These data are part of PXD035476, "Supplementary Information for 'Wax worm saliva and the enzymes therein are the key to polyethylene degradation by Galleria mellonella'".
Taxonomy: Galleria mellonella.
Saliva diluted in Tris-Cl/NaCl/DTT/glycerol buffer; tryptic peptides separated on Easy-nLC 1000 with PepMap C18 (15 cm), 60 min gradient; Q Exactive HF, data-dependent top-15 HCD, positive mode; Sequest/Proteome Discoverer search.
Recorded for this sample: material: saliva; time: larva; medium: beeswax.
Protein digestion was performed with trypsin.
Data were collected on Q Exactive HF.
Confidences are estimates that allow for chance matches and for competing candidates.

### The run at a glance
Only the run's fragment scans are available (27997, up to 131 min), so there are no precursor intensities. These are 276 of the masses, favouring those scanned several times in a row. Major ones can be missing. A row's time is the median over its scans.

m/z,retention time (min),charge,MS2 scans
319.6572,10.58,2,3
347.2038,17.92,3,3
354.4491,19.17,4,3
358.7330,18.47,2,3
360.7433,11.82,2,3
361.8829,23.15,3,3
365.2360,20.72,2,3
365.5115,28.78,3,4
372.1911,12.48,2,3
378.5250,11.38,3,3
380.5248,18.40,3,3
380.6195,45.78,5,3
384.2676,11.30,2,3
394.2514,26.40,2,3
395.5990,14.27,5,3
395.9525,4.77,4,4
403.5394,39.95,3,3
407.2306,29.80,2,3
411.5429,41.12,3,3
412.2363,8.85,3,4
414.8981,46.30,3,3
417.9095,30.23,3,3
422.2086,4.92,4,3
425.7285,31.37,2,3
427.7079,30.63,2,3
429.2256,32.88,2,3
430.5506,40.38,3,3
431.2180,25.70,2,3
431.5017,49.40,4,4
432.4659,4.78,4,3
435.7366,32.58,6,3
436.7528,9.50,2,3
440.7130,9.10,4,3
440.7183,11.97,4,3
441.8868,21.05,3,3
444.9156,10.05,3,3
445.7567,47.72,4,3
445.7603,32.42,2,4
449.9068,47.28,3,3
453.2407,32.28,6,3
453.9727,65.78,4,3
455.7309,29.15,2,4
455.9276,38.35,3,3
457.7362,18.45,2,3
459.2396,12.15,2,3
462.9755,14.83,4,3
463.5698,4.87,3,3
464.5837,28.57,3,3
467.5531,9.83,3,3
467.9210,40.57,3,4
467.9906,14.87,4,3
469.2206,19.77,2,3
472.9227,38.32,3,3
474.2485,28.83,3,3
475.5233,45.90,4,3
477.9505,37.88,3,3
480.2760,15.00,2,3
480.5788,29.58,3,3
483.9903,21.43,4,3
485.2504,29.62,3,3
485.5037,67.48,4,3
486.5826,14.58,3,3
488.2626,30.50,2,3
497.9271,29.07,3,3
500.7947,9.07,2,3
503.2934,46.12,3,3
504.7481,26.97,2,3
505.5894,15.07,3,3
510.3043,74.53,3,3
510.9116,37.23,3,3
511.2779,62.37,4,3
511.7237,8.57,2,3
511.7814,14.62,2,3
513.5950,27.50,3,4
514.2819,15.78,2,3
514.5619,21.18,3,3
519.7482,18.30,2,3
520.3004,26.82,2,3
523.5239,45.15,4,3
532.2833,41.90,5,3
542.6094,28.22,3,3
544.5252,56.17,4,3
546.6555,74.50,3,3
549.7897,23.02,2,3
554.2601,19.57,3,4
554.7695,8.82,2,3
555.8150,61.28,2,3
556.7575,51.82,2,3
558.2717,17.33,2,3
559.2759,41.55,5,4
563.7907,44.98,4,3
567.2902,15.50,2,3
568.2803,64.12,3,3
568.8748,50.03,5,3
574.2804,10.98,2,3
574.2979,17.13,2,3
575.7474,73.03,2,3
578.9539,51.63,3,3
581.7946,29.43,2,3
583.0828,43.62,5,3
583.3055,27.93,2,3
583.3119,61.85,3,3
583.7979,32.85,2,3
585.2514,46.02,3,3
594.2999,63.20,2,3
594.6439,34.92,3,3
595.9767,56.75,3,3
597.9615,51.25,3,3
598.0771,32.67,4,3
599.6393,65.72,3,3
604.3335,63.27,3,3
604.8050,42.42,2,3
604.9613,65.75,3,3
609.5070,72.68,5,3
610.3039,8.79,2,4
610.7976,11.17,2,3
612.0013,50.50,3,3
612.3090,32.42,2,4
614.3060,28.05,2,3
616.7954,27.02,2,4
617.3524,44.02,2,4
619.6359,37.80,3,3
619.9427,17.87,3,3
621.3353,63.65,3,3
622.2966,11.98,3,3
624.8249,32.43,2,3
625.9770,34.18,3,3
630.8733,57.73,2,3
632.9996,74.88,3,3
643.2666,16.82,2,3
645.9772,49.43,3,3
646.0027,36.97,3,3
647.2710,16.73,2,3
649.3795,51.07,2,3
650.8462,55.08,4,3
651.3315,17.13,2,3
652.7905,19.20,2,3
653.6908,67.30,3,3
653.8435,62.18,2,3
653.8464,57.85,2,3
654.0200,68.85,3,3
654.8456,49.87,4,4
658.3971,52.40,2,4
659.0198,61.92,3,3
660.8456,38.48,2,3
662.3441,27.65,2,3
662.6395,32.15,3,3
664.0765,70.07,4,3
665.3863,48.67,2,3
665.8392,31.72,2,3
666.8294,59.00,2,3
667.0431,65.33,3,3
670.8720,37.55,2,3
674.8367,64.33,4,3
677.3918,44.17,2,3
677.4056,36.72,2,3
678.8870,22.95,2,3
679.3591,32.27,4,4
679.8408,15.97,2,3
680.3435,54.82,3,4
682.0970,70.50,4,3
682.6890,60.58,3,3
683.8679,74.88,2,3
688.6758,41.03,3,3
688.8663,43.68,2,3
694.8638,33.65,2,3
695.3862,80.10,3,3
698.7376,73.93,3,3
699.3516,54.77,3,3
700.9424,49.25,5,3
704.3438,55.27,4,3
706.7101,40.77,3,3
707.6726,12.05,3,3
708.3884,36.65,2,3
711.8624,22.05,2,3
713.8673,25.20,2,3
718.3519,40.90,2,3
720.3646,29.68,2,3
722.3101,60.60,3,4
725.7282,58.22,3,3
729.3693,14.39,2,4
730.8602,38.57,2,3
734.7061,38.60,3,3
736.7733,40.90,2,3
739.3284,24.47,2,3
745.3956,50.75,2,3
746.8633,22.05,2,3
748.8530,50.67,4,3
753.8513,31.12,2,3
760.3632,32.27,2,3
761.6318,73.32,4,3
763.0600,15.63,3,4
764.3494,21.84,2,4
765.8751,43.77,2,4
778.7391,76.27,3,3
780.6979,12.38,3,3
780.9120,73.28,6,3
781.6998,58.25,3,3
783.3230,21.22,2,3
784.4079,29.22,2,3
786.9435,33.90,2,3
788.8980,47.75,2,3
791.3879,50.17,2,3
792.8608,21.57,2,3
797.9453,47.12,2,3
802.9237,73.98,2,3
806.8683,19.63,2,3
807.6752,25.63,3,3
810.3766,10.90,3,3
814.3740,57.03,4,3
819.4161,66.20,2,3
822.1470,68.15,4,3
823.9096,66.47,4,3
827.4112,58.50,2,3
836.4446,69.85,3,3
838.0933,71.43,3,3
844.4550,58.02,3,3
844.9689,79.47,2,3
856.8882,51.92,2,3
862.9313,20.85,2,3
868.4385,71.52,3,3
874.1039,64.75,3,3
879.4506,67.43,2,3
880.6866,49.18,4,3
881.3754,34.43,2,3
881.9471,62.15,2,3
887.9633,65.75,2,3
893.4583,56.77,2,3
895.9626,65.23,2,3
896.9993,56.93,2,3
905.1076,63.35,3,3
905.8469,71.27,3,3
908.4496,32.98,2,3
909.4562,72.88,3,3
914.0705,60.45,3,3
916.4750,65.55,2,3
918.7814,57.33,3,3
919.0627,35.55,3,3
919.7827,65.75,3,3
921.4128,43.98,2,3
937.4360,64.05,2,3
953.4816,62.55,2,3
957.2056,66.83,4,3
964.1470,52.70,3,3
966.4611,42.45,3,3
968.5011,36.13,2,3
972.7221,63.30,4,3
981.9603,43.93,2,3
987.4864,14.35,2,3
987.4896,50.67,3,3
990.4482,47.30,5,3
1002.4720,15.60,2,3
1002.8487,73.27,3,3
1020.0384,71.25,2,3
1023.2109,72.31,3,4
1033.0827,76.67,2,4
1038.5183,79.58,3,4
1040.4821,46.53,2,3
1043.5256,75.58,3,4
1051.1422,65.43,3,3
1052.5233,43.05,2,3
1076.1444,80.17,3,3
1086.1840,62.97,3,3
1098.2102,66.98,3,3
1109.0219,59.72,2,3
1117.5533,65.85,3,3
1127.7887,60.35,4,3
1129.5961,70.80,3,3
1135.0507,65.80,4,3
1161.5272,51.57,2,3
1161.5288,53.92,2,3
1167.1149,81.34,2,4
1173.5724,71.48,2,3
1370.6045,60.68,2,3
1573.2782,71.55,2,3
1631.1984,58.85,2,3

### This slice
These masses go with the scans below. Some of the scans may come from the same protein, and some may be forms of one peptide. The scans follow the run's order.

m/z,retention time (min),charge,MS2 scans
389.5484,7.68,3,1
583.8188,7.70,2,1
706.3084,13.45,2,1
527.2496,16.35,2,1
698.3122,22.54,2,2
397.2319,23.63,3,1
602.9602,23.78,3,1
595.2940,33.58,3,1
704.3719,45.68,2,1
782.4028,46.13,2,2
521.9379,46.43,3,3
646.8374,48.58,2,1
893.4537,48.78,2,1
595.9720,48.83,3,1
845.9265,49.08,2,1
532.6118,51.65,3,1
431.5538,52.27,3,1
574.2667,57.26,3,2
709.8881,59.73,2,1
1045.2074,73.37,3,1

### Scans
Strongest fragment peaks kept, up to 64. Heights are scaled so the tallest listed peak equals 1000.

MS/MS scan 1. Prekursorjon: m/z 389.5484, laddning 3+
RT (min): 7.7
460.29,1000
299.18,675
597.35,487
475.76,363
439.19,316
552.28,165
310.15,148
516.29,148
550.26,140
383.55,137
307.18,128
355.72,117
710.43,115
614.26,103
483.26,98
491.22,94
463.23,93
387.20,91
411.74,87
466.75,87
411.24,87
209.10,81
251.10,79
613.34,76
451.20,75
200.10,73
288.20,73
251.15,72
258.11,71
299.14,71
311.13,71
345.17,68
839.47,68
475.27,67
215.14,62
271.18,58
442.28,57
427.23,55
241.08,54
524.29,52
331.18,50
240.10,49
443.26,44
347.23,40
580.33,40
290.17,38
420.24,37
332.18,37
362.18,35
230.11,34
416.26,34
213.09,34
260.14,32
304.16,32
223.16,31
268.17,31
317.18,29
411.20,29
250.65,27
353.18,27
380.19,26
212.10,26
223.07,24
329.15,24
Ranked matches:
* QAQEIHATLR (secure)
Protein: Triosephosphate isomerase (LOC113521080, A0A6J1X7A5)
Peak labels: y2 at 288.20, y4 at 460.29, y5 at 597.35, y5^2 at 299.18, y6 at 710.43, y6^2 at 355.72, y7 at 839.47, y7^2 at 420.24, b2 at 200.10, y2-NH3 at 271.18, y4-H2O at 442.28, y4-NH3 at 443.26, y5-NH3 at 580.33, y5-H2O^2 at 290.17, y8-H2O^2 at 475.27, y8-NH3^2 at 475.76, b3-H2O at 310.15, b3-NH3 at 311.13, b4-H2O at 439.19, b5-H2O at 552.28, b6-H2O^2 at 345.17, parent-H2O^3 at 383.55, int(HA) at 209.10, int(TL) at 215.14, int(IH-CO) at 223.16, int(QE-CO) at 230.11, int(QE-H2O) at 240.10, int(IH) at 251.15, int(QE) at 258.11, int(AQE) at 329.15, int(EIH-H2O) at 362.18, int(EIH) at 380.19

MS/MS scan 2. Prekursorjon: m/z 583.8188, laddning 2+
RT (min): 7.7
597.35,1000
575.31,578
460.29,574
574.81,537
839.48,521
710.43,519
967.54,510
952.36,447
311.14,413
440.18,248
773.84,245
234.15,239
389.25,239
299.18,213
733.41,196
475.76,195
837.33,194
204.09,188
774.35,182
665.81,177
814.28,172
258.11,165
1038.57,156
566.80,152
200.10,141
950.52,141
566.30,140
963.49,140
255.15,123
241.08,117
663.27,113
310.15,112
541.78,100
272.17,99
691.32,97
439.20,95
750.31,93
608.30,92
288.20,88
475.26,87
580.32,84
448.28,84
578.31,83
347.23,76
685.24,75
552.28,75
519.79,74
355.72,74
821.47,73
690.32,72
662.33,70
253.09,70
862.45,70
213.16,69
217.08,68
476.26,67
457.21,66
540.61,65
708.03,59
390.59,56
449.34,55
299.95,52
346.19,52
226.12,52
The same neutral mass as scan 1, in a different charge state and at about the same time. The peaks in common include scan 1's b2, y2, y4, y5, y5^2, y6, y6^2 and y7.
Ranked matches:
* QAQEIHATLR (secure)
Protein: Triosephosphate isomerase (LOC113521080, A0A6J1X7A5)
Peak labels: y2 at 288.20, y3 at 389.25, y4 at 460.29, y5 at 597.35, y5^2 at 299.18, y6 at 710.43, y6^2 at 355.72, y7 at 839.48, y8 at 967.54, y9 at 1038.57, y9^2 at 519.79, b2 at 200.10, b4 at 457.21, y5-NH3 at 580.32, y7-H2O at 821.47, y8-NH3 at 950.52, y8-H2O^2 at 475.26, y8-NH3^2 at 475.76, b3-H2O at 310.15, b3-NH3 at 311.14, b4-H2O at 439.20, b4-NH3 at 440.18, b5-H2O at 552.28, b6-NH3 at 690.32, parent-H2O^2 at 574.81, parent-NH3^2 at 575.31, int(QE) at 258.11

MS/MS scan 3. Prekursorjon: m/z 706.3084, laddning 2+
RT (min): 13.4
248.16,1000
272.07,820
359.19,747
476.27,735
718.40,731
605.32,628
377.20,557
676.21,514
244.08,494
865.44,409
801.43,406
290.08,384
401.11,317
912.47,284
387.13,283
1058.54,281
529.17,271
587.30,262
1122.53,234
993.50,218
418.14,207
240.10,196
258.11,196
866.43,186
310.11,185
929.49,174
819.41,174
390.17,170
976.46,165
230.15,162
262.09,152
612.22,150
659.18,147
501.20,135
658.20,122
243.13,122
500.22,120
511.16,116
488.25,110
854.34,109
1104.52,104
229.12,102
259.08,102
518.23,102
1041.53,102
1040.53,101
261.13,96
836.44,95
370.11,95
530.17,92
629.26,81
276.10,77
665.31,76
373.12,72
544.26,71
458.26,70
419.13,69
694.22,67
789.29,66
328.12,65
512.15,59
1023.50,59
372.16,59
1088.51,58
Ranked matches:
* EC[Carbamidomethyl]EQM[Oxidation]LEVETK (secure)
Protein: Transferrin (LOC113509694, Q6UQ29)
Peak labels: y2 at 248.16, y3 at 377.20, y4 at 476.27, y5 at 605.32, y6 at 718.40, y7 at 865.44, y8 at 993.50, y9 at 1122.53, b2 at 290.08, b5 at 694.22, y2-H2O at 230.15, y3-H2O at 359.19, y4-H2O at 458.26, y5-H2O at 587.30, y7-CH4SO at 801.43, y8-CH4SO at 929.49, y8-NH3 at 976.46, y8-H2O^2 at 488.25, y9-CH4SO at 1058.54, y9-H2O at 1104.52, b2-H2O at 272.07, b3-H2O at 401.11, b4-H2O at 529.17, b5-H2O at 676.21, b6-H2O at 789.29, a2 at 262.09, int(EV) at 229.12, int(EQ-H2O) at 240.10, int(LE) at 243.13, int(EQ) at 258.11, int(M[Oxidation]L) at 261.13, int(QM[Oxidation]) at 276.10, int(M[Oxidation]LE-H2O) at 372.16, int(M[Oxidation]LE) at 390.17, int(C[Carbamidomethyl]EQ) at 418.14, int(EQM[Oxidation]L) at 518.23

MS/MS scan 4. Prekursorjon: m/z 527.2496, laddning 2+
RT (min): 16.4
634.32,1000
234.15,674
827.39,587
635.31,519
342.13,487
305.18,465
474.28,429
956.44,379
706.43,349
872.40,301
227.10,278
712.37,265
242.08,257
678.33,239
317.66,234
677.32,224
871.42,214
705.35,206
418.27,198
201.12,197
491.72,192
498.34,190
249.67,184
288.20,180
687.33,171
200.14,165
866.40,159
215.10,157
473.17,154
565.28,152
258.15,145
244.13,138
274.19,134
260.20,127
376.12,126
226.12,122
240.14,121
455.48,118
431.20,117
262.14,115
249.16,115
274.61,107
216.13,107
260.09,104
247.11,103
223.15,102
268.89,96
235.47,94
Ranked matches:
* PEDMYLASK (secure)
Protein: Transferrin (LOC113509694, Q6UQ29)
Peak labels: y2 at 234.15, y3 at 305.18, y4 at 418.27, y6 at 712.37, y7 at 827.39, y8 at 956.44, b2 at 227.10, b3 at 342.13, b4 at 473.17, y2-H2O at 216.13, y4-NH3^2 at 201.12, int(EDM) at 376.12

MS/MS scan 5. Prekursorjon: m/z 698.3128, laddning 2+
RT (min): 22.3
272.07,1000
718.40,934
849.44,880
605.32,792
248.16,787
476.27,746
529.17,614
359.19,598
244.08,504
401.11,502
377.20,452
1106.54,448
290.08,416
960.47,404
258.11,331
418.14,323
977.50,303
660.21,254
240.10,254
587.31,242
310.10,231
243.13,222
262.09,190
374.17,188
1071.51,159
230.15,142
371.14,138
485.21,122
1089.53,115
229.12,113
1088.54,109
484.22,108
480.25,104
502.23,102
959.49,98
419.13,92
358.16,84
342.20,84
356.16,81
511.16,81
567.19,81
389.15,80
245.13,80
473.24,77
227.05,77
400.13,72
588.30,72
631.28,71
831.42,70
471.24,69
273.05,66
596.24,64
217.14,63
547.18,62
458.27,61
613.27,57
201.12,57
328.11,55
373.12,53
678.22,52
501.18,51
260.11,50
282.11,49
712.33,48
Compared with scan 3, this peptide measures about 15.99 Da lighter. Recurring here: that scan's b2, y2, y3, y4, y5 and y6. Shifted by that mass: scan 3's b5 to 678.22, y7 to 849.44, y8 to 977.50, y9 to 1106.54.
Ranked matches:
* EC[Carbamidomethyl]EQMLEVETK (secure)
Protein: Transferrin (LOC113509694, Q6UQ29)
Peak labels: y2 at 248.16, y3 at 377.20, y4 at 476.27, y5 at 605.32, y6 at 718.40, y7 at 849.44, y8 at 977.50, y9 at 1106.54, b2 at 290.08, b3 at 419.13, b4 at 547.18, b5 at 678.22, y2-H2O at 230.15, y3-H2O at 359.19, y4-H2O at 458.27, y5-H2O at 587.31, y8-H2O at 959.49, y8-NH3 at 960.47, y8-H2O^2 at 480.25, y9-H2O at 1088.54, b2-H2O at 272.07, b3-H2O at 401.11, b4-H2O at 529.17, b5-H2O at 660.21, a2 at 262.09, int(EV-CO) at 201.12, int(ML-CO) at 217.14, int(EV) at 229.12, int(EQ-H2O) at 240.10, int(LE) at 243.13, int(ML) at 245.13, int(EQ) at 258.11, int(QM) at 260.11, int(LEV) at 342.20, int(MLE-H2O) at 356.16, int(EVE) at 358.16, int(EQM-H2O) at 371.14, int(MLE) at 374.17, int(EQM) at 389.15, int(C[Carbamidomethyl]EQ-H2O) at 400.13, int(C[Carbamidomethyl]EQ) at 418.14, int(LEVE) at 471.24, int(MLEV) at 473.24, int(EQML) at 502.23, y9-H2O isotope at 1089.53

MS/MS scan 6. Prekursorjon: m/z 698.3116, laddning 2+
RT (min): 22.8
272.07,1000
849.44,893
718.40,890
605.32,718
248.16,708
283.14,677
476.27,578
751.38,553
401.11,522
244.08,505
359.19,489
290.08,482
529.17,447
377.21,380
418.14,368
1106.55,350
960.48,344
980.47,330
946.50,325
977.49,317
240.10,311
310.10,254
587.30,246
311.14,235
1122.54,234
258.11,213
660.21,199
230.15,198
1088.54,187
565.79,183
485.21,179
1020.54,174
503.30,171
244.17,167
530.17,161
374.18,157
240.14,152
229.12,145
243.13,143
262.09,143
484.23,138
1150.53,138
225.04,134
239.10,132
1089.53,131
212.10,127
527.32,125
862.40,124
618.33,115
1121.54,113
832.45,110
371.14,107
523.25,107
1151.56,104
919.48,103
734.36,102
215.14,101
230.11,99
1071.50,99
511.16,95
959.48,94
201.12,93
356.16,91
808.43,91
Same precursor as scan 5. Recurring here: that scan's y2, y3, y4, y5, y6, y7, y8 and y9.
Ranked matches:
* EC[Carbamidomethyl]EQMLEVETK (secure)
Protein: Transferrin (LOC113509694, Q6UQ29)
Peak labels: y2 at 248.16, y3 at 377.21, y4 at 476.27, y5 at 605.32, y6 at 718.40, y7 at 849.44, y8 at 977.49, y9 at 1106.55, b2 at 290.08, y2-H2O at 230.15, y3-H2O at 359.19, y5-H2O at 587.30, y8-H2O at 959.48, y8-NH3 at 960.48, y9-H2O at 1088.54, y9-NH3 at 1089.53, b2-H2O at 272.07, b3-H2O at 401.11, b4-H2O at 529.17, b5-H2O at 660.21, a2 at 262.09, int(EV-CO) at 201.12, int(LE-CO) at 215.14, int(EV) at 229.12, int(EQ-CO) at 230.11, int(EQ-H2O) at 240.10, int(LE) at 243.13, int(EQ) at 258.11, int(MLE-H2O) at 356.16, int(MLE) at 374.18, int(C[Carbamidomethyl]EQ) at 418.14

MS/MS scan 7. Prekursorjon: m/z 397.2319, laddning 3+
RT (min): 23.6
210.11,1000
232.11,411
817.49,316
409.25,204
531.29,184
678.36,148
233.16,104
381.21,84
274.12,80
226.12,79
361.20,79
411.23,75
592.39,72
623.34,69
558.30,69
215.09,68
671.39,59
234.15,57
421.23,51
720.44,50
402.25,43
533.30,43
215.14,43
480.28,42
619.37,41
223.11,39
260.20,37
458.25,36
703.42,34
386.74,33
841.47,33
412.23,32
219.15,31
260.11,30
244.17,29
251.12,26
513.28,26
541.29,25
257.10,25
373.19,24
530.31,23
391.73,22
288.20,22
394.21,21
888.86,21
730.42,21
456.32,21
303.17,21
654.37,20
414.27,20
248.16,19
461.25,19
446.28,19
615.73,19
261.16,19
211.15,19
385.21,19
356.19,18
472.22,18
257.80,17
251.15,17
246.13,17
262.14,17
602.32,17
Ranked matches:
* IC[Carbamidomethyl]VPQK[Carbamidomethyl]FLK (favoured)
Protein: Transferrin (LOC113509694, Q6UQ29), if the peptide is right
Peak labels: y2 at 260.20, y5 at 720.44, y6 at 817.49, y6^2 at 409.25, b2 at 274.12, b3 at 373.19, y5-NH3 at 703.42, b8-H2O^2 at 513.28, a2 at 246.13

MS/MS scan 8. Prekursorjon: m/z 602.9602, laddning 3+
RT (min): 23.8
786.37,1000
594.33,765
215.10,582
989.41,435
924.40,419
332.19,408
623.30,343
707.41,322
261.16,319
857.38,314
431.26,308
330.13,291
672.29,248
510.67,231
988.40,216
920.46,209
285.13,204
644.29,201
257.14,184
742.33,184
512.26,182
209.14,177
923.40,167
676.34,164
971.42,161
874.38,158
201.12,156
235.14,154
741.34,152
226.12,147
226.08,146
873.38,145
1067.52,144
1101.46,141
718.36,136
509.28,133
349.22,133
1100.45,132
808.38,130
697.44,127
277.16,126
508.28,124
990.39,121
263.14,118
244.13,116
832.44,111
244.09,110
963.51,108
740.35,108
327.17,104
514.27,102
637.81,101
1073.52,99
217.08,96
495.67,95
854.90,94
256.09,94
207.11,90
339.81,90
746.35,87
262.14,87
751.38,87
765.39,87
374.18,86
Ranked matches:
* GVAHFC[Carbamidomethyl]GQNEIYVANK (secure)
Protein: Ommochrome-binding protein-like (LOC113522440, A0A6J1X8M7)
Peak labels: y2 at 261.16, y3 at 332.19, y4 at 431.26, y5 at 594.33, y6 at 707.41, b5 at 512.26, b6 at 672.29, b8 at 857.38, b9 at 971.42, b10 at 1100.45, y2-NH3 at 244.13, b10 isotope at 1101.46

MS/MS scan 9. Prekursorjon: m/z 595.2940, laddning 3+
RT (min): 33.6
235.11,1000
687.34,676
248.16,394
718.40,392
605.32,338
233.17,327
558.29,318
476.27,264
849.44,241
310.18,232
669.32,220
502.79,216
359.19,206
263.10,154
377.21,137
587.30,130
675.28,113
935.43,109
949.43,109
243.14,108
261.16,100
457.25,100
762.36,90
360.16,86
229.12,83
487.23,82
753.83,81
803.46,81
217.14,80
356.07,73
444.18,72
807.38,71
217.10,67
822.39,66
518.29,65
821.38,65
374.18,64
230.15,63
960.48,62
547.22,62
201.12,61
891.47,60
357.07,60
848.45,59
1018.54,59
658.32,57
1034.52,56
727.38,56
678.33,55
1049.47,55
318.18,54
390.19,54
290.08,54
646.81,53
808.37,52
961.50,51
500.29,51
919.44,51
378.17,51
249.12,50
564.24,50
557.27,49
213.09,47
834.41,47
Relative to scan 5, this peptide measures about 388.25 Da heavier. Recurring here: scan 5's y2, y3, y4, y5, y6 and y7. Shifted by that mass: scan 5's b2 to 678.33 (b5 here), b3 to 807.38 (b6 here), b4 to 935.43 (b7 here).
Ranked matches:
* FLKEC[Carbamidomethyl]EQMLEVETK (secure)
Protein: Transferrin (LOC113509694, Q6UQ29)
Peak labels: y2 at 248.16, y3 at 377.21, y4 at 476.27, y5 at 605.32, y6 at 718.40, y7 at 849.44, y12^2 at 762.36, b2 at 261.16, b4 at 518.29, b5 at 678.33, b6 at 807.38, b7 at 935.43, y2-H2O at 230.15, y3-H2O at 359.19, y5-H2O at 587.30, y8-NH3 at 960.48, b4-H2O at 500.29, a2 at 233.17, int(MLE) at 374.18, int(KEC[Carbamidomethyl]E) at 547.22

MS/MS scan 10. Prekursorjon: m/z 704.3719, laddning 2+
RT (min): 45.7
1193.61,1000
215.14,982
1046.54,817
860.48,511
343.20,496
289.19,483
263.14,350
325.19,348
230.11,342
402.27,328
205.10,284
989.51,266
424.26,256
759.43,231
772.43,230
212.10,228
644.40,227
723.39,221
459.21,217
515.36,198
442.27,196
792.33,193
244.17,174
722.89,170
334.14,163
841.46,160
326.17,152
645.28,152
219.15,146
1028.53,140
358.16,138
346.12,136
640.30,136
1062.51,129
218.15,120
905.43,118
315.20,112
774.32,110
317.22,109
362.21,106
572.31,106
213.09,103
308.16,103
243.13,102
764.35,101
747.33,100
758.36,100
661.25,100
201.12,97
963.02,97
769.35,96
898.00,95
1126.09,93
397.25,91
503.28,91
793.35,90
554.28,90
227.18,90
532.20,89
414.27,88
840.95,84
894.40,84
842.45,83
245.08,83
Ranked matches:
* TIFGETDELIAAK (secure)
Protein: Triosephosphate isomerase (LOC113521080, A0A6J1X7A5)
Peak labels: y2 at 218.15, y3 at 289.19, y4 at 402.27, y5 at 515.36, y6 at 644.40, y7 at 759.43, y8 at 860.48, y9 at 989.51, y10 at 1046.54, y11 at 1193.61, b2 at 215.14, b3 at 362.21, b7 at 764.35, y2-NH3 at 201.12, y10-H2O at 1028.53, int(FG) at 205.10, int(LI) at 227.18, int(EL) at 243.13, int(DE) at 245.08, int(FGE) at 334.14, int(ETD) at 346.12, int(DEL) at 358.16, int(TDEL) at 459.21

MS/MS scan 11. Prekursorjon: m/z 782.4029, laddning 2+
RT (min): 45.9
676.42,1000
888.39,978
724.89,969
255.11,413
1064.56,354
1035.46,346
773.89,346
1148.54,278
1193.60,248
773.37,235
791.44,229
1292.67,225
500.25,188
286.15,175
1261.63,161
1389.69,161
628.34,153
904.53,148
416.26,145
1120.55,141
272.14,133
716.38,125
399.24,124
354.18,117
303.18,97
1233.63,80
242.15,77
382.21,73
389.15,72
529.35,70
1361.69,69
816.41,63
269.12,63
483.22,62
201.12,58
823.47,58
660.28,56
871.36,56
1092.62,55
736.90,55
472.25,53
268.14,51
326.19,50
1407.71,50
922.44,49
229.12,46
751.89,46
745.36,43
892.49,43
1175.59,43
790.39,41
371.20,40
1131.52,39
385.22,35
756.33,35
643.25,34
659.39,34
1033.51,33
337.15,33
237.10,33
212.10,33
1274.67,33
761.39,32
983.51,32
Ranked matches:
* DRVEC[Carbamidomethyl]LDFILQR (secure)
Protein: Transferrin (LOC113509694, Q6UQ29)
Peak labels: y2 at 303.18, y3 at 416.26, y4 at 529.35, y5 at 676.42, y6 at 791.44, y7 at 904.53, y8 at 1064.56, y9 at 1193.60, y10 at 1292.67, y11^2 at 724.89, b2 at 272.14, b3 at 371.20, b4 at 500.25, b5 at 660.28, b7 at 888.39, b8 at 1035.46, b9 at 1148.54, b10 at 1261.63, b11 at 1389.69, y2-NH3 at 286.15, y3-NH3 at 399.24, y5-NH3 at 659.39, y9-H2O at 1175.59, y10-H2O at 1274.67, y11-NH3^2 at 716.38, b2-NH3 at 255.11, b3-NH3 at 354.18, b4-NH3 at 483.22, b5-NH3 at 643.25, b6-NH3 at 756.33, b7-NH3 at 871.36, b9-NH3 at 1131.52, a4 at 472.25, a9 at 1120.55, a10 at 1233.63, a11 at 1361.69, parent-NH3^2 at 773.89, int(VE-CO) at 201.12, int(VE) at 229.12, int(LQ) at 242.15, int(RVE) at 385.22, int(VEC[Carbamidomethyl]) at 389.15

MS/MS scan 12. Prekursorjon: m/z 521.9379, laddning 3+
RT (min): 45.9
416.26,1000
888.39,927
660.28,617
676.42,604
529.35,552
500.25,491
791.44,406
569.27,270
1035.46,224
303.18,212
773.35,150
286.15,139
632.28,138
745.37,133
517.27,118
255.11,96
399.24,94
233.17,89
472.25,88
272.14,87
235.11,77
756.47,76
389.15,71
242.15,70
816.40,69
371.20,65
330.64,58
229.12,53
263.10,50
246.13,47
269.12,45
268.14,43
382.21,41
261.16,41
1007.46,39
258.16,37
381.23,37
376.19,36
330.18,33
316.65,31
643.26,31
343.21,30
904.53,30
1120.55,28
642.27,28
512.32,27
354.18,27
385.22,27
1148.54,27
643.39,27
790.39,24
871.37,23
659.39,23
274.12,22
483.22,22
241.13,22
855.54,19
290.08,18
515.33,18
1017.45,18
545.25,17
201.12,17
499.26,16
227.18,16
The same neutral mass as scan 11, at another charge and at about the same time. The peaks in common include that scan's b8, b9, y2, y3, y4, y5, y6 and y7.
Ranked matches:
* DRVEC[Carbamidomethyl]LDFILQR (secure)
Protein: Transferrin (LOC113509694, Q6UQ29)
Peak labels: y2 at 303.18, y3 at 416.26, y4 at 529.35, y5 at 676.42, y6 at 791.44, y7 at 904.53, b2 at 272.14, b3 at 371.20, b4 at 500.25, b5 at 660.28, b5^2 at 330.64, b7 at 888.39, b8 at 1035.46, b9 at 1148.54, y2-NH3 at 286.15, y3-NH3 at 399.24, y4-NH3 at 512.32, y5-NH3 at 659.39, b2-NH3 at 255.11, b3-NH3 at 354.18, b4-NH3 at 483.22, b5-H2O at 642.27, b5-NH3 at 643.26, b7-NH3 at 871.37, b8-H2O at 1017.45, a3 at 343.21, a4 at 472.25, a5 at 632.28, a8 at 1007.46, a9 at 1120.55, int(VE-CO) at 201.12, int(IL) at 227.18, int(VE) at 229.12, int(FI-CO) at 233.17, int(DF-CO) at 235.11, int(LQ) at 242.15, int(C[Carbamidomethyl]L-CO) at 246.13, int(FI) at 261.16, int(DF) at 263.10, int(C[Carbamidomethyl]L) at 274.12, int(EC[Carbamidomethyl]) at 290.08, int(LDF) at 376.19, int(RVE) at 385.22, int(VEC[Carbamidomethyl]) at 389.15, int(RVEC[Carbamidomethyl]) at 545.25

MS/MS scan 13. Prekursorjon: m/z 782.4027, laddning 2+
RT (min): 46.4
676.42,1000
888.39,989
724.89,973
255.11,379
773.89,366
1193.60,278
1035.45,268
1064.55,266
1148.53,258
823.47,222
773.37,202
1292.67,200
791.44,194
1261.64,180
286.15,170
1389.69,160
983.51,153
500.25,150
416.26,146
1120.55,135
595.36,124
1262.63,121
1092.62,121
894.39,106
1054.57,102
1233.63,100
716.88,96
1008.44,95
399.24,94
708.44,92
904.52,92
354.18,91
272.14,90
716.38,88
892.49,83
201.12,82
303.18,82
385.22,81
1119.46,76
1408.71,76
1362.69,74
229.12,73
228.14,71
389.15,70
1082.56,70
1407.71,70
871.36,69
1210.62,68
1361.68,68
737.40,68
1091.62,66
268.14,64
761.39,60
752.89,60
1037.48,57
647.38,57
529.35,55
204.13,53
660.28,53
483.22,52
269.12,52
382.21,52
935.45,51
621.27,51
Same precursor as scan 11. The peaks in common include that scan's y4, y5, y6, y7, y8, y9, y10 and y11^2.
Ranked matches:
* DRVEC[Carbamidomethyl]LDFILQR (secure)
Protein: Transferrin (LOC113509694, Q6UQ29)
Peak labels: y2 at 303.18, y3 at 416.26, y4 at 529.35, y5 at 676.42, y6 at 791.44, y7 at 904.52, y8 at 1064.55, y9 at 1193.60, y10 at 1292.67, y11^2 at 724.89, b2 at 272.14, b4 at 500.25, b5 at 660.28, b6 at 773.37, b7 at 888.39, b8 at 1035.45, b9 at 1148.53, b10 at 1261.64, b11 at 1389.69, y2-NH3 at 286.15, y3-NH3 at 399.24, y11-NH3^2 at 716.38, b2-NH3 at 255.11, b3-NH3 at 354.18, b4-NH3 at 483.22, b7-NH3 at 871.36, a9 at 1120.55, a10 at 1233.63, a11 at 1361.68, parent-NH3^2 at 773.89, int(VE-CO) at 201.12, int(VE) at 229.12, int(RVE) at 385.22, int(VEC[Carbamidomethyl]) at 389.15, y11-NH3^2 isotope at 716.88, a11 isotope at 1362.69

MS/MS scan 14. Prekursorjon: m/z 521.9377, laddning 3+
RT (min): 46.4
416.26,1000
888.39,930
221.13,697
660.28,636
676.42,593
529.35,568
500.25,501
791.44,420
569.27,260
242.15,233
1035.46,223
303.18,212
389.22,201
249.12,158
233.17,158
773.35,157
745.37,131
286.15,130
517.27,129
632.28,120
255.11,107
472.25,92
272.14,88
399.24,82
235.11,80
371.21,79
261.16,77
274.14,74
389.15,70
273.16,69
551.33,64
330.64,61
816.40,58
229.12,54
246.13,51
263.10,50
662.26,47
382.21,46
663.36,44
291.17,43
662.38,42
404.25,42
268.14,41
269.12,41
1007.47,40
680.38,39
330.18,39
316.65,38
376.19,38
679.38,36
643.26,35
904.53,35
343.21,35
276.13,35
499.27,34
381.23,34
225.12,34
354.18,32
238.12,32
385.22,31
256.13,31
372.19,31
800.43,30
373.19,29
Same neutral mass as scan 11, at another charge. Recurring here: scan 11's b7, b8, y2, y3, y4, y5, y6 and y7.
Ranked matches:
* DRVEC[Carbamidomethyl]LDFILQR (secure)
Protein: Transferrin (LOC113509694, Q6UQ29)
Peak labels: y2 at 303.18, y3 at 416.26, y4 at 529.35, y5 at 676.42, y6 at 791.44, y7 at 904.53, b2 at 272.14, b3 at 371.21, b4 at 500.25, b5 at 660.28, b5^2 at 330.64, b7 at 888.39, b8 at 1035.46, y2-NH3 at 286.15, y3-NH3 at 399.24, b2-NH3 at 255.11, b3-NH3 at 354.18, b5-NH3 at 643.26, a3 at 343.21, a4 at 472.25, a5 at 632.28, a8 at 1007.47, int(VE) at 229.12, int(FI-CO) at 233.17, int(DF-CO) at 235.11, int(LQ) at 242.15, int(FI) at 261.16, int(DF) at 263.10, int(LDF) at 376.19, int(RVE) at 385.22, int(VEC[Carbamidomethyl]) at 389.15

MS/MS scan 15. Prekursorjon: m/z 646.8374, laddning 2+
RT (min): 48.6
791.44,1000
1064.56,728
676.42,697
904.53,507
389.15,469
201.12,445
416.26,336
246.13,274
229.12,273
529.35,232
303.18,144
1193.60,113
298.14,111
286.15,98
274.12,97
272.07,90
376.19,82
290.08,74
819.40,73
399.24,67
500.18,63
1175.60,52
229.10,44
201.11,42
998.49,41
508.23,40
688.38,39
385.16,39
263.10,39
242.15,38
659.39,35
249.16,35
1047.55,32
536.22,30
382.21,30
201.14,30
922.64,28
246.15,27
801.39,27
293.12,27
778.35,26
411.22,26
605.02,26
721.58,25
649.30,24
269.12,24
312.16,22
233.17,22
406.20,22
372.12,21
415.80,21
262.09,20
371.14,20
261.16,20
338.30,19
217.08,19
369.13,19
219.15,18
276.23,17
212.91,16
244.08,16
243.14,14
Against scan 13, the neutral mass is about 271.13 Da lighter. Recurring here: that scan's y2, y3, y4, y5, y6, y7, y8 and y9. Moved by the same mass: that scan's b4 to 229.12 (b2 here), b5 to 389.15 (b3 here).
Ranked matches:
* VEC[Carbamidomethyl]LDFILQR (secure)
Protein: Transferrin (LOC113509694, Q6UQ29)
Peak labels: y2 at 303.18, y3 at 416.26, y4 at 529.35, y5 at 676.42, y6 at 791.44, y7 at 904.53, y8 at 1064.56, y9 at 1193.60, b2 at 229.12, b3 at 389.15, y2-NH3 at 286.15, y3-NH3 at 399.24, y5-NH3 at 659.39, y9-H2O at 1175.60, b3-H2O at 371.14, a2 at 201.12, int(FI-CO) at 233.17, int(LQ) at 242.15, int(C[Carbamidomethyl]L-CO) at 246.13, int(FI) at 261.16, int(EC[Carbamidomethyl]-CO) at 262.09, int(DF) at 263.10, int(EC[Carbamidomethyl]-H2O) at 272.07, int(C[Carbamidomethyl]L) at 274.12, int(EC[Carbamidomethyl]) at 290.08, int(LDF) at 376.19, int(C[Carbamidomethyl]LDF) at 536.22

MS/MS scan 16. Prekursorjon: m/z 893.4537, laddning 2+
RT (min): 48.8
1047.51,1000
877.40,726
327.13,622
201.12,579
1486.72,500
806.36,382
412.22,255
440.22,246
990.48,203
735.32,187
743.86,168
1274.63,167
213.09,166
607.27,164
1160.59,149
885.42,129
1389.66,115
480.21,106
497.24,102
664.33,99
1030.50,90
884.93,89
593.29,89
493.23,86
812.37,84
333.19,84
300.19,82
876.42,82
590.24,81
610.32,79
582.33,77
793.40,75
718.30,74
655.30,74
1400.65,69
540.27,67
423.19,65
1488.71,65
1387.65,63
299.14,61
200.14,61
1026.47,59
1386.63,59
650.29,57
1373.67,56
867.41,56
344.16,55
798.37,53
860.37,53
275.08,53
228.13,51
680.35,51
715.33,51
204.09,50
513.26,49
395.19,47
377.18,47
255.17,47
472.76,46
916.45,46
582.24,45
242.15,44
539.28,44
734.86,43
Ranked matches:
* SIVPDNIGIAAQNC[Carbamidomethyl]WK (secure)
Protein: Triosephosphate isomerase (LOC113521080, A0A6J1X7A5)
Peak labels: y2 at 333.19, y3 at 493.23, y4 at 607.27, y5 at 735.32, y6 at 806.36, y7 at 877.40, y8 at 990.48, y9 at 1047.51, y10 at 1160.59, y11 at 1274.63, y12 at 1389.66, y13 at 1486.72, y13^2 at 743.86, y14^2 at 793.40, b2 at 201.12, b3 at 300.19, y4-NH3 at 590.24, y5-NH3 at 718.30, y7-NH3 at 860.37, y13-H2O^2 at 734.86, int(NI-CO) at 200.14, int(PD) at 213.09, int(NI) at 228.13, int(GIA) at 242.15, int(NC[Carbamidomethyl]) at 275.08, int(PDN) at 327.13, int(PDNI) at 440.22, int(PDNIG) at 497.24, int(PDNIGI) at 610.32

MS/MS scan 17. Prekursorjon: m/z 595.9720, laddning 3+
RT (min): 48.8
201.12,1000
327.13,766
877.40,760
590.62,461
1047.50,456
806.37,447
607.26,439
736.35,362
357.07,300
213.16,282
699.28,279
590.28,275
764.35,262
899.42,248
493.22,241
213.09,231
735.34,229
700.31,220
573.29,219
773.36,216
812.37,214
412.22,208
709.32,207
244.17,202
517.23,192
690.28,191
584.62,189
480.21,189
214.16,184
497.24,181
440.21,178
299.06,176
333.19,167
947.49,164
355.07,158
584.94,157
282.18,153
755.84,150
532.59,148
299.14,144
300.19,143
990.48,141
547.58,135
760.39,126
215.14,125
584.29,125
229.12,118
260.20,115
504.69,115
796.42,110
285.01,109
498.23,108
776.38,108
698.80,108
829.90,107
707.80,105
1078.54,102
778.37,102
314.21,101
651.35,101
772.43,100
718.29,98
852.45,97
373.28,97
Same neutral mass as scan 16, at another charge and at about the same time. The peaks in common include scan 16's b3, y2, y3, y4, y6, y7, y8 and y9.
Ranked matches:
* SIVPDNIGIAAQNC[Carbamidomethyl]WK (secure)
Protein: Triosephosphate isomerase (LOC113521080, A0A6J1X7A5)
Peak labels: y2 at 333.19, y3 at 493.22, y4 at 607.26, y6 at 806.37, y7 at 877.40, y8 at 990.48, y9 at 1047.50, b2 at 201.12, b3 at 300.19, b8 at 796.42, y5-NH3 at 718.29, b3-H2O at 282.18, int(PDN) at 327.13, int(PDNI) at 440.21, int(PDNIG) at 497.24

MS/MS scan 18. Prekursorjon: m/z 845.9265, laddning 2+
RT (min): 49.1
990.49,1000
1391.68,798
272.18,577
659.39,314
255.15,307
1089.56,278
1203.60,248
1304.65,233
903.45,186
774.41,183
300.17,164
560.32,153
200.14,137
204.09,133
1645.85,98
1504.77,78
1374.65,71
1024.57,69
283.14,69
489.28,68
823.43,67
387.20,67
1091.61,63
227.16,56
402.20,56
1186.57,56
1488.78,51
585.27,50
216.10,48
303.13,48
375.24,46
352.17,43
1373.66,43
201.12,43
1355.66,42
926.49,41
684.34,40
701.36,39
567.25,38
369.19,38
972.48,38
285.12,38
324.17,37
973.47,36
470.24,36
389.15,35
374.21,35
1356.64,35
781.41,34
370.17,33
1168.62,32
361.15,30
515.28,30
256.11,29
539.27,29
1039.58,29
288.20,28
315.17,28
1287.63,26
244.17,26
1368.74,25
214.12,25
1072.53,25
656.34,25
Ranked matches:
* WLSTNVSEDVANSIR (secure)
Protein: Triosephosphate isomerase (LOC113521080, A0A6J1X7A5)
Peak labels: y2 at 288.20, y3 at 375.24, y4 at 489.28, y5 at 560.32, y6 at 659.39, y7 at 774.41, y8 at 903.45, y9 at 990.49, y10 at 1089.56, y11 at 1203.60, y12 at 1304.65, y13 at 1391.68, y14 at 1504.77, b2 at 300.17, b3 at 387.20, b6 at 701.36, y9-H2O at 972.48, y9-NH3 at 973.47, y10-NH3 at 1072.53, y11-NH3 at 1186.57, y12-NH3 at 1287.63, y13-H2O at 1373.66, y13-NH3 at 1374.65, b3-H2O at 369.19, b4-H2O at 470.24, b5-NH3 at 585.27, b6-NH3 at 684.34, a2 at 272.18, int(LS) at 201.12, int(NV) at 214.12, int(TN) at 216.10, int(STN-H2O) at 285.12, int(STN) at 303.13, int(TNV) at 315.17, int(STNV) at 402.20

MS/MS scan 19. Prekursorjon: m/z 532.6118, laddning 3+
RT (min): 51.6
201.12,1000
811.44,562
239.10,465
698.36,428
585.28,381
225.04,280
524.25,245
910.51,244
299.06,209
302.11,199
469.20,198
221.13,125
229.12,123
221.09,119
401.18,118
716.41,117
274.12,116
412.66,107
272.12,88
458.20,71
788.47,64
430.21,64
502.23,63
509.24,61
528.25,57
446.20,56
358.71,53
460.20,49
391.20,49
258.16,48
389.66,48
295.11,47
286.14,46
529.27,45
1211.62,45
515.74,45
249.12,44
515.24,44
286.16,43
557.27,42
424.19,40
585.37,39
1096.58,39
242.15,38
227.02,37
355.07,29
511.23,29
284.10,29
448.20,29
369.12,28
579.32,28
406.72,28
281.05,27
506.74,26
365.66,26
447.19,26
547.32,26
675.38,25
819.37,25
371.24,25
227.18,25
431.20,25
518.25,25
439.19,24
Ranked matches:
* DIGVDWVILGHSER (secure)
Protein: Triosephosphate isomerase (LOC113521080, A0A6J1X7A5)
Peak labels: y3 at 391.20, y4 at 528.25, y5 at 585.28, y6 at 698.36, y7 at 811.44, y8 at 910.51, y9 at 1096.58, y10 at 1211.62, b2 at 229.12, b3 at 286.14, y4-NH3 at 511.23, a2 at 201.12, int(IL) at 227.18, int(WV-CO) at 258.16, int(GVD) at 272.12, int(DW-CO) at 274.12, int(WV) at 286.16, int(DW) at 302.11, int(VDW) at 401.18, int(GVDW) at 458.20

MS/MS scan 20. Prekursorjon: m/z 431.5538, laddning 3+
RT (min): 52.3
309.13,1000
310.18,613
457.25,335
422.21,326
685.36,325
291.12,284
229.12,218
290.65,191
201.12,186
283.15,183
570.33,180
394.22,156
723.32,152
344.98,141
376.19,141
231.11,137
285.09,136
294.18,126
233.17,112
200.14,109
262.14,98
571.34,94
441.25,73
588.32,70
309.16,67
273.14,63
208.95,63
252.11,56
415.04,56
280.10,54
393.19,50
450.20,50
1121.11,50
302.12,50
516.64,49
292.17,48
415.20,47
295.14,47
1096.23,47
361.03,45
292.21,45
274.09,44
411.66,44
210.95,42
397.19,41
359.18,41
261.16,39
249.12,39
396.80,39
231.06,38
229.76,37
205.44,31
Ranked matches:
* GHNIWDLFYK (secure)
Protein: Ommochrome-binding protein-like (LOC113522440, A0A6J1X8M7)
Peak labels: y2 at 310.18, y3 at 457.25, y4 at 570.33, y5 at 685.36, b3 at 309.13, b4 at 422.21, b6 at 723.32, y2-H2O at 292.17, b3-H2O at 291.12, a4 at 394.22, int(DL-CO) at 201.12, int(DL) at 229.12, int(LF-CO) at 233.17, int(HN) at 252.11, int(LF) at 261.16, int(WD) at 302.12, int(DLF) at 376.19, int(IWD) at 415.20

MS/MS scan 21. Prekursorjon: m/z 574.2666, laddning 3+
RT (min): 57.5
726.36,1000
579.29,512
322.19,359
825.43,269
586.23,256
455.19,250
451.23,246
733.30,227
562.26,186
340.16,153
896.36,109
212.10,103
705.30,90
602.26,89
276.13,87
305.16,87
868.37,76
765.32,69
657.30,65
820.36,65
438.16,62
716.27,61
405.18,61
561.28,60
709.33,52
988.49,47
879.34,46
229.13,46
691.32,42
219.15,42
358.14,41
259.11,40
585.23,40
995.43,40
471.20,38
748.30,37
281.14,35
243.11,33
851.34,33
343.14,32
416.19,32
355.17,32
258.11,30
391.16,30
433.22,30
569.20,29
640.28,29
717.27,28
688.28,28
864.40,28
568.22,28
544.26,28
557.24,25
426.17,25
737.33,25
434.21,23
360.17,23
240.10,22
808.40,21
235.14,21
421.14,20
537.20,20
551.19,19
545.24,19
Ranked matches:
* MPNQDFYVFQEFR (secure)
Protein: Transferrin (LOC113509694, Q6UQ29)
Peak labels: y2 at 322.19, y3 at 451.23, y4 at 579.29, y5 at 726.36, y6 at 825.43, y7 at 988.49, b3 at 343.14, b4 at 471.20, b5 at 586.23, b6 at 733.30, b7 at 896.36, b8 at 995.43, y2-NH3 at 305.16, y3-H2O at 433.22, y3-NH3 at 434.21, y4-H2O at 561.28, y4-NH3 at 562.26, y4-H2O^2 at 281.14, y5-NH3 at 709.33, y5-NH3^2 at 355.17, y6-NH3 at 808.40, b5-H2O at 568.22, b5-NH3 at 569.20, b6-NH3 at 716.27, b7-NH3 at 879.34, a6 at 705.30, a7 at 868.37, int(PN) at 212.10, int(QE-H2O) at 240.10, int(NQ) at 243.11, int(QE) at 258.11, int(FQ) at 276.13, int(PNQ) at 340.16, int(NQD) at 358.14, int(QDF) at 391.16, int(FQE) at 405.18, int(DFY) at 426.17, int(PNQD) at 455.19, int(PNQDF) at 602.26, int(PNQDFY) at 765.32

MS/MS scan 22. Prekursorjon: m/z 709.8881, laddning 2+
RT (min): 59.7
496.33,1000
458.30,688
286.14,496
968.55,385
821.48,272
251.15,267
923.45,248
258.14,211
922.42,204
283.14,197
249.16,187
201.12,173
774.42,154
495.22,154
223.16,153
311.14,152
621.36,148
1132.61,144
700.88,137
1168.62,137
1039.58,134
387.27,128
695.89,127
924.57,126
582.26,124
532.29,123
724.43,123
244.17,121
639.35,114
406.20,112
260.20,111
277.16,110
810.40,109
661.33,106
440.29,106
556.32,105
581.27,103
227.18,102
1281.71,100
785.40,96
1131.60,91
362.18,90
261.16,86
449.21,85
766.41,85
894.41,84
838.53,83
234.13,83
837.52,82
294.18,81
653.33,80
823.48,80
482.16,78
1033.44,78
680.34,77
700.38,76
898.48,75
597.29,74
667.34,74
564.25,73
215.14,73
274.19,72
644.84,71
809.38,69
Ranked matches:
* DGLYFISYPTLK via the M+2 peak (probable)
Protein: Ommochrome-binding protein-like (LOC113522440, A0A6J1X8M7)
Peak labels: y2 at 260.20, y4 at 458.30, y5 at 621.36, y7 at 821.48, y8 at 968.55, y9 at 1131.60, b3 at 286.14, b4 at 449.21, y4-H2O at 440.29, a3 at 258.14, y9 isotope at 1132.61

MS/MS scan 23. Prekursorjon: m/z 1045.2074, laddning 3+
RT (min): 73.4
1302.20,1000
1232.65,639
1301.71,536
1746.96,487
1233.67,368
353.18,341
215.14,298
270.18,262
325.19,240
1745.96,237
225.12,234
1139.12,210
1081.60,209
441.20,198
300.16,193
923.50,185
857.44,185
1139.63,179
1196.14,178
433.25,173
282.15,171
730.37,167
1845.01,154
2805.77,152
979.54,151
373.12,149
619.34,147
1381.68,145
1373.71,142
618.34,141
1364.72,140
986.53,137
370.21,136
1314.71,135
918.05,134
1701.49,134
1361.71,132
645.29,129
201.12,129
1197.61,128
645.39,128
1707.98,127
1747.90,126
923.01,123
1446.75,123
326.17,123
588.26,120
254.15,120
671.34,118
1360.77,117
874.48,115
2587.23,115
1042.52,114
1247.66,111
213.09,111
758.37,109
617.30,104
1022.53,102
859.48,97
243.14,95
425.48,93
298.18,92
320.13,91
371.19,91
Ranked matches:
* ELGAC[Carbamidomethyl]PDIDGFLVGGASLKPEFVDIVNATK via the M+1 peak (probable)
Protein: Triosephosphate isomerase (LOC113521080, A0A6J1X7A5)
Peak labels: y4 at 433.25, y6 at 645.39, y8 at 859.48, y11 at 1232.65, y12 at 1360.77, y17 at 1745.96, y18 at 1845.01, y18^2 at 923.01, y19^2 at 979.54, y21^2 at 1081.60, y22^2 at 1139.12, y25^2 at 1301.71, y26^2 at 1381.68, b2 at 243.14, b3 at 300.16, b4 at 371.19, b2-H2O at 225.12, b3-H2O at 282.15, b4-H2O at 353.18, a2 at 215.14, int(LVG) at 270.18, int(DGF) at 320.13, int(PDI) at 326.17, int(C[Carbamidomethyl]PD) at 373.12, int(PDID) at 441.20, int(PDIDGF) at 645.29, y18^2 isotope at 923.50, y17 isotope at 1746.96

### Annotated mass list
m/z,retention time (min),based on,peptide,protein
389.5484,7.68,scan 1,QAQEIHATLR,Triosephosphate isomerase (A0A6J1X7A5)
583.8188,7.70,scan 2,QAQEIHATLR,Triosephosphate isomerase (A0A6J1X7A5)
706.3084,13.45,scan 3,EC[Carbamidomethyl]EQM[Oxidation]LEVETK,Transferrin (Q6UQ29)
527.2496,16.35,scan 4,PEDMYLASK,Transferrin (Q6UQ29)
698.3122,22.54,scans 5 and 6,EC[Carbamidomethyl]EQMLEVETK,Transferrin (Q6UQ29)
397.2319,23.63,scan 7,IC[Carbamidomethyl]VPQK[Carbamidomethyl]FLK (uncertain),"Transferrin (Q6UQ29), if the peptide is right"
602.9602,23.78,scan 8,GVAHFC[Carbamidomethyl]GQNEIYVANK,Ommochrome-binding protein-like (A0A6J1X8M7)
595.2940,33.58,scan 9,FLKEC[Carbamidomethyl]EQMLEVETK,Transferrin (Q6UQ29)
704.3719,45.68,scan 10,TIFGETDELIAAK,Triosephosphate isomerase (A0A6J1X7A5)
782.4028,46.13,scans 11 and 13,DRVEC[Carbamidomethyl]LDFILQR,Transferrin (Q6UQ29)
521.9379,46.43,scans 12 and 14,DRVEC[Carbamidomethyl]LDFILQR,Transferrin (Q6UQ29)
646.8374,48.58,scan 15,VEC[Carbamidomethyl]LDFILQR,Transferrin (Q6UQ29)
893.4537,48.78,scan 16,SIVPDNIGIAAQNC[Carbamidomethyl]WK,Triosephosphate isomerase (A0A6J1X7A5)
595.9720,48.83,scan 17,SIVPDNIGIAAQNC[Carbamidomethyl]WK,Triosephosphate isomerase (A0A6J1X7A5)
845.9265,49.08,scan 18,WLSTNVSEDVANSIR,Triosephosphate isomerase (A0A6J1X7A5)
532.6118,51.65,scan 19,DIGVDWVILGHSER,Triosephosphate isomerase (A0A6J1X7A5)
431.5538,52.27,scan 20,GHNIWDLFYK,Ommochrome-binding protein-like (A0A6J1X8M7)
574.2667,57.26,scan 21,MPNQDFYVFQEFR,Transferrin (Q6UQ29)
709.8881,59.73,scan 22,DGLYFISYPTLK via the M+2 peak,Ommochrome-binding protein-like (A0A6J1X8M7)
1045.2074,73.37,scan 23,ELGAC[Carbamidomethyl]PDIDGFLVGGASLKPEFVDIVNATK via the M+1 peak,Triosephosphate isomerase (A0A6J1X7A5)

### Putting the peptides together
- Scans 1, 2, 10, 16, 17, 18, 19 and 23: 6 peptides of Triosephosphate isomerase (LOC113521080, A0A6J1X7A5). These scans cover residues 52-67, 84-97, 99-111, 180-189, 191-205 and 219-248 of its 248 residues.
- Scans 3, 4, 5, 6, 9, 11, 12, 13, 14, 15 and 21: 6 peptides of Transferrin (LOC113509694, Q6UQ29). These scans cover residues 30-43, 55-66 and 75-96 of its 680 residues. Scan 7 may belong here too.
- Scans 8, 20 and 22: 3 peptides of Ommochrome-binding protein-like (LOC113522440, A0A6J1X8M7). These scans cover residues 174-195 and 262-277 of its 319 residues.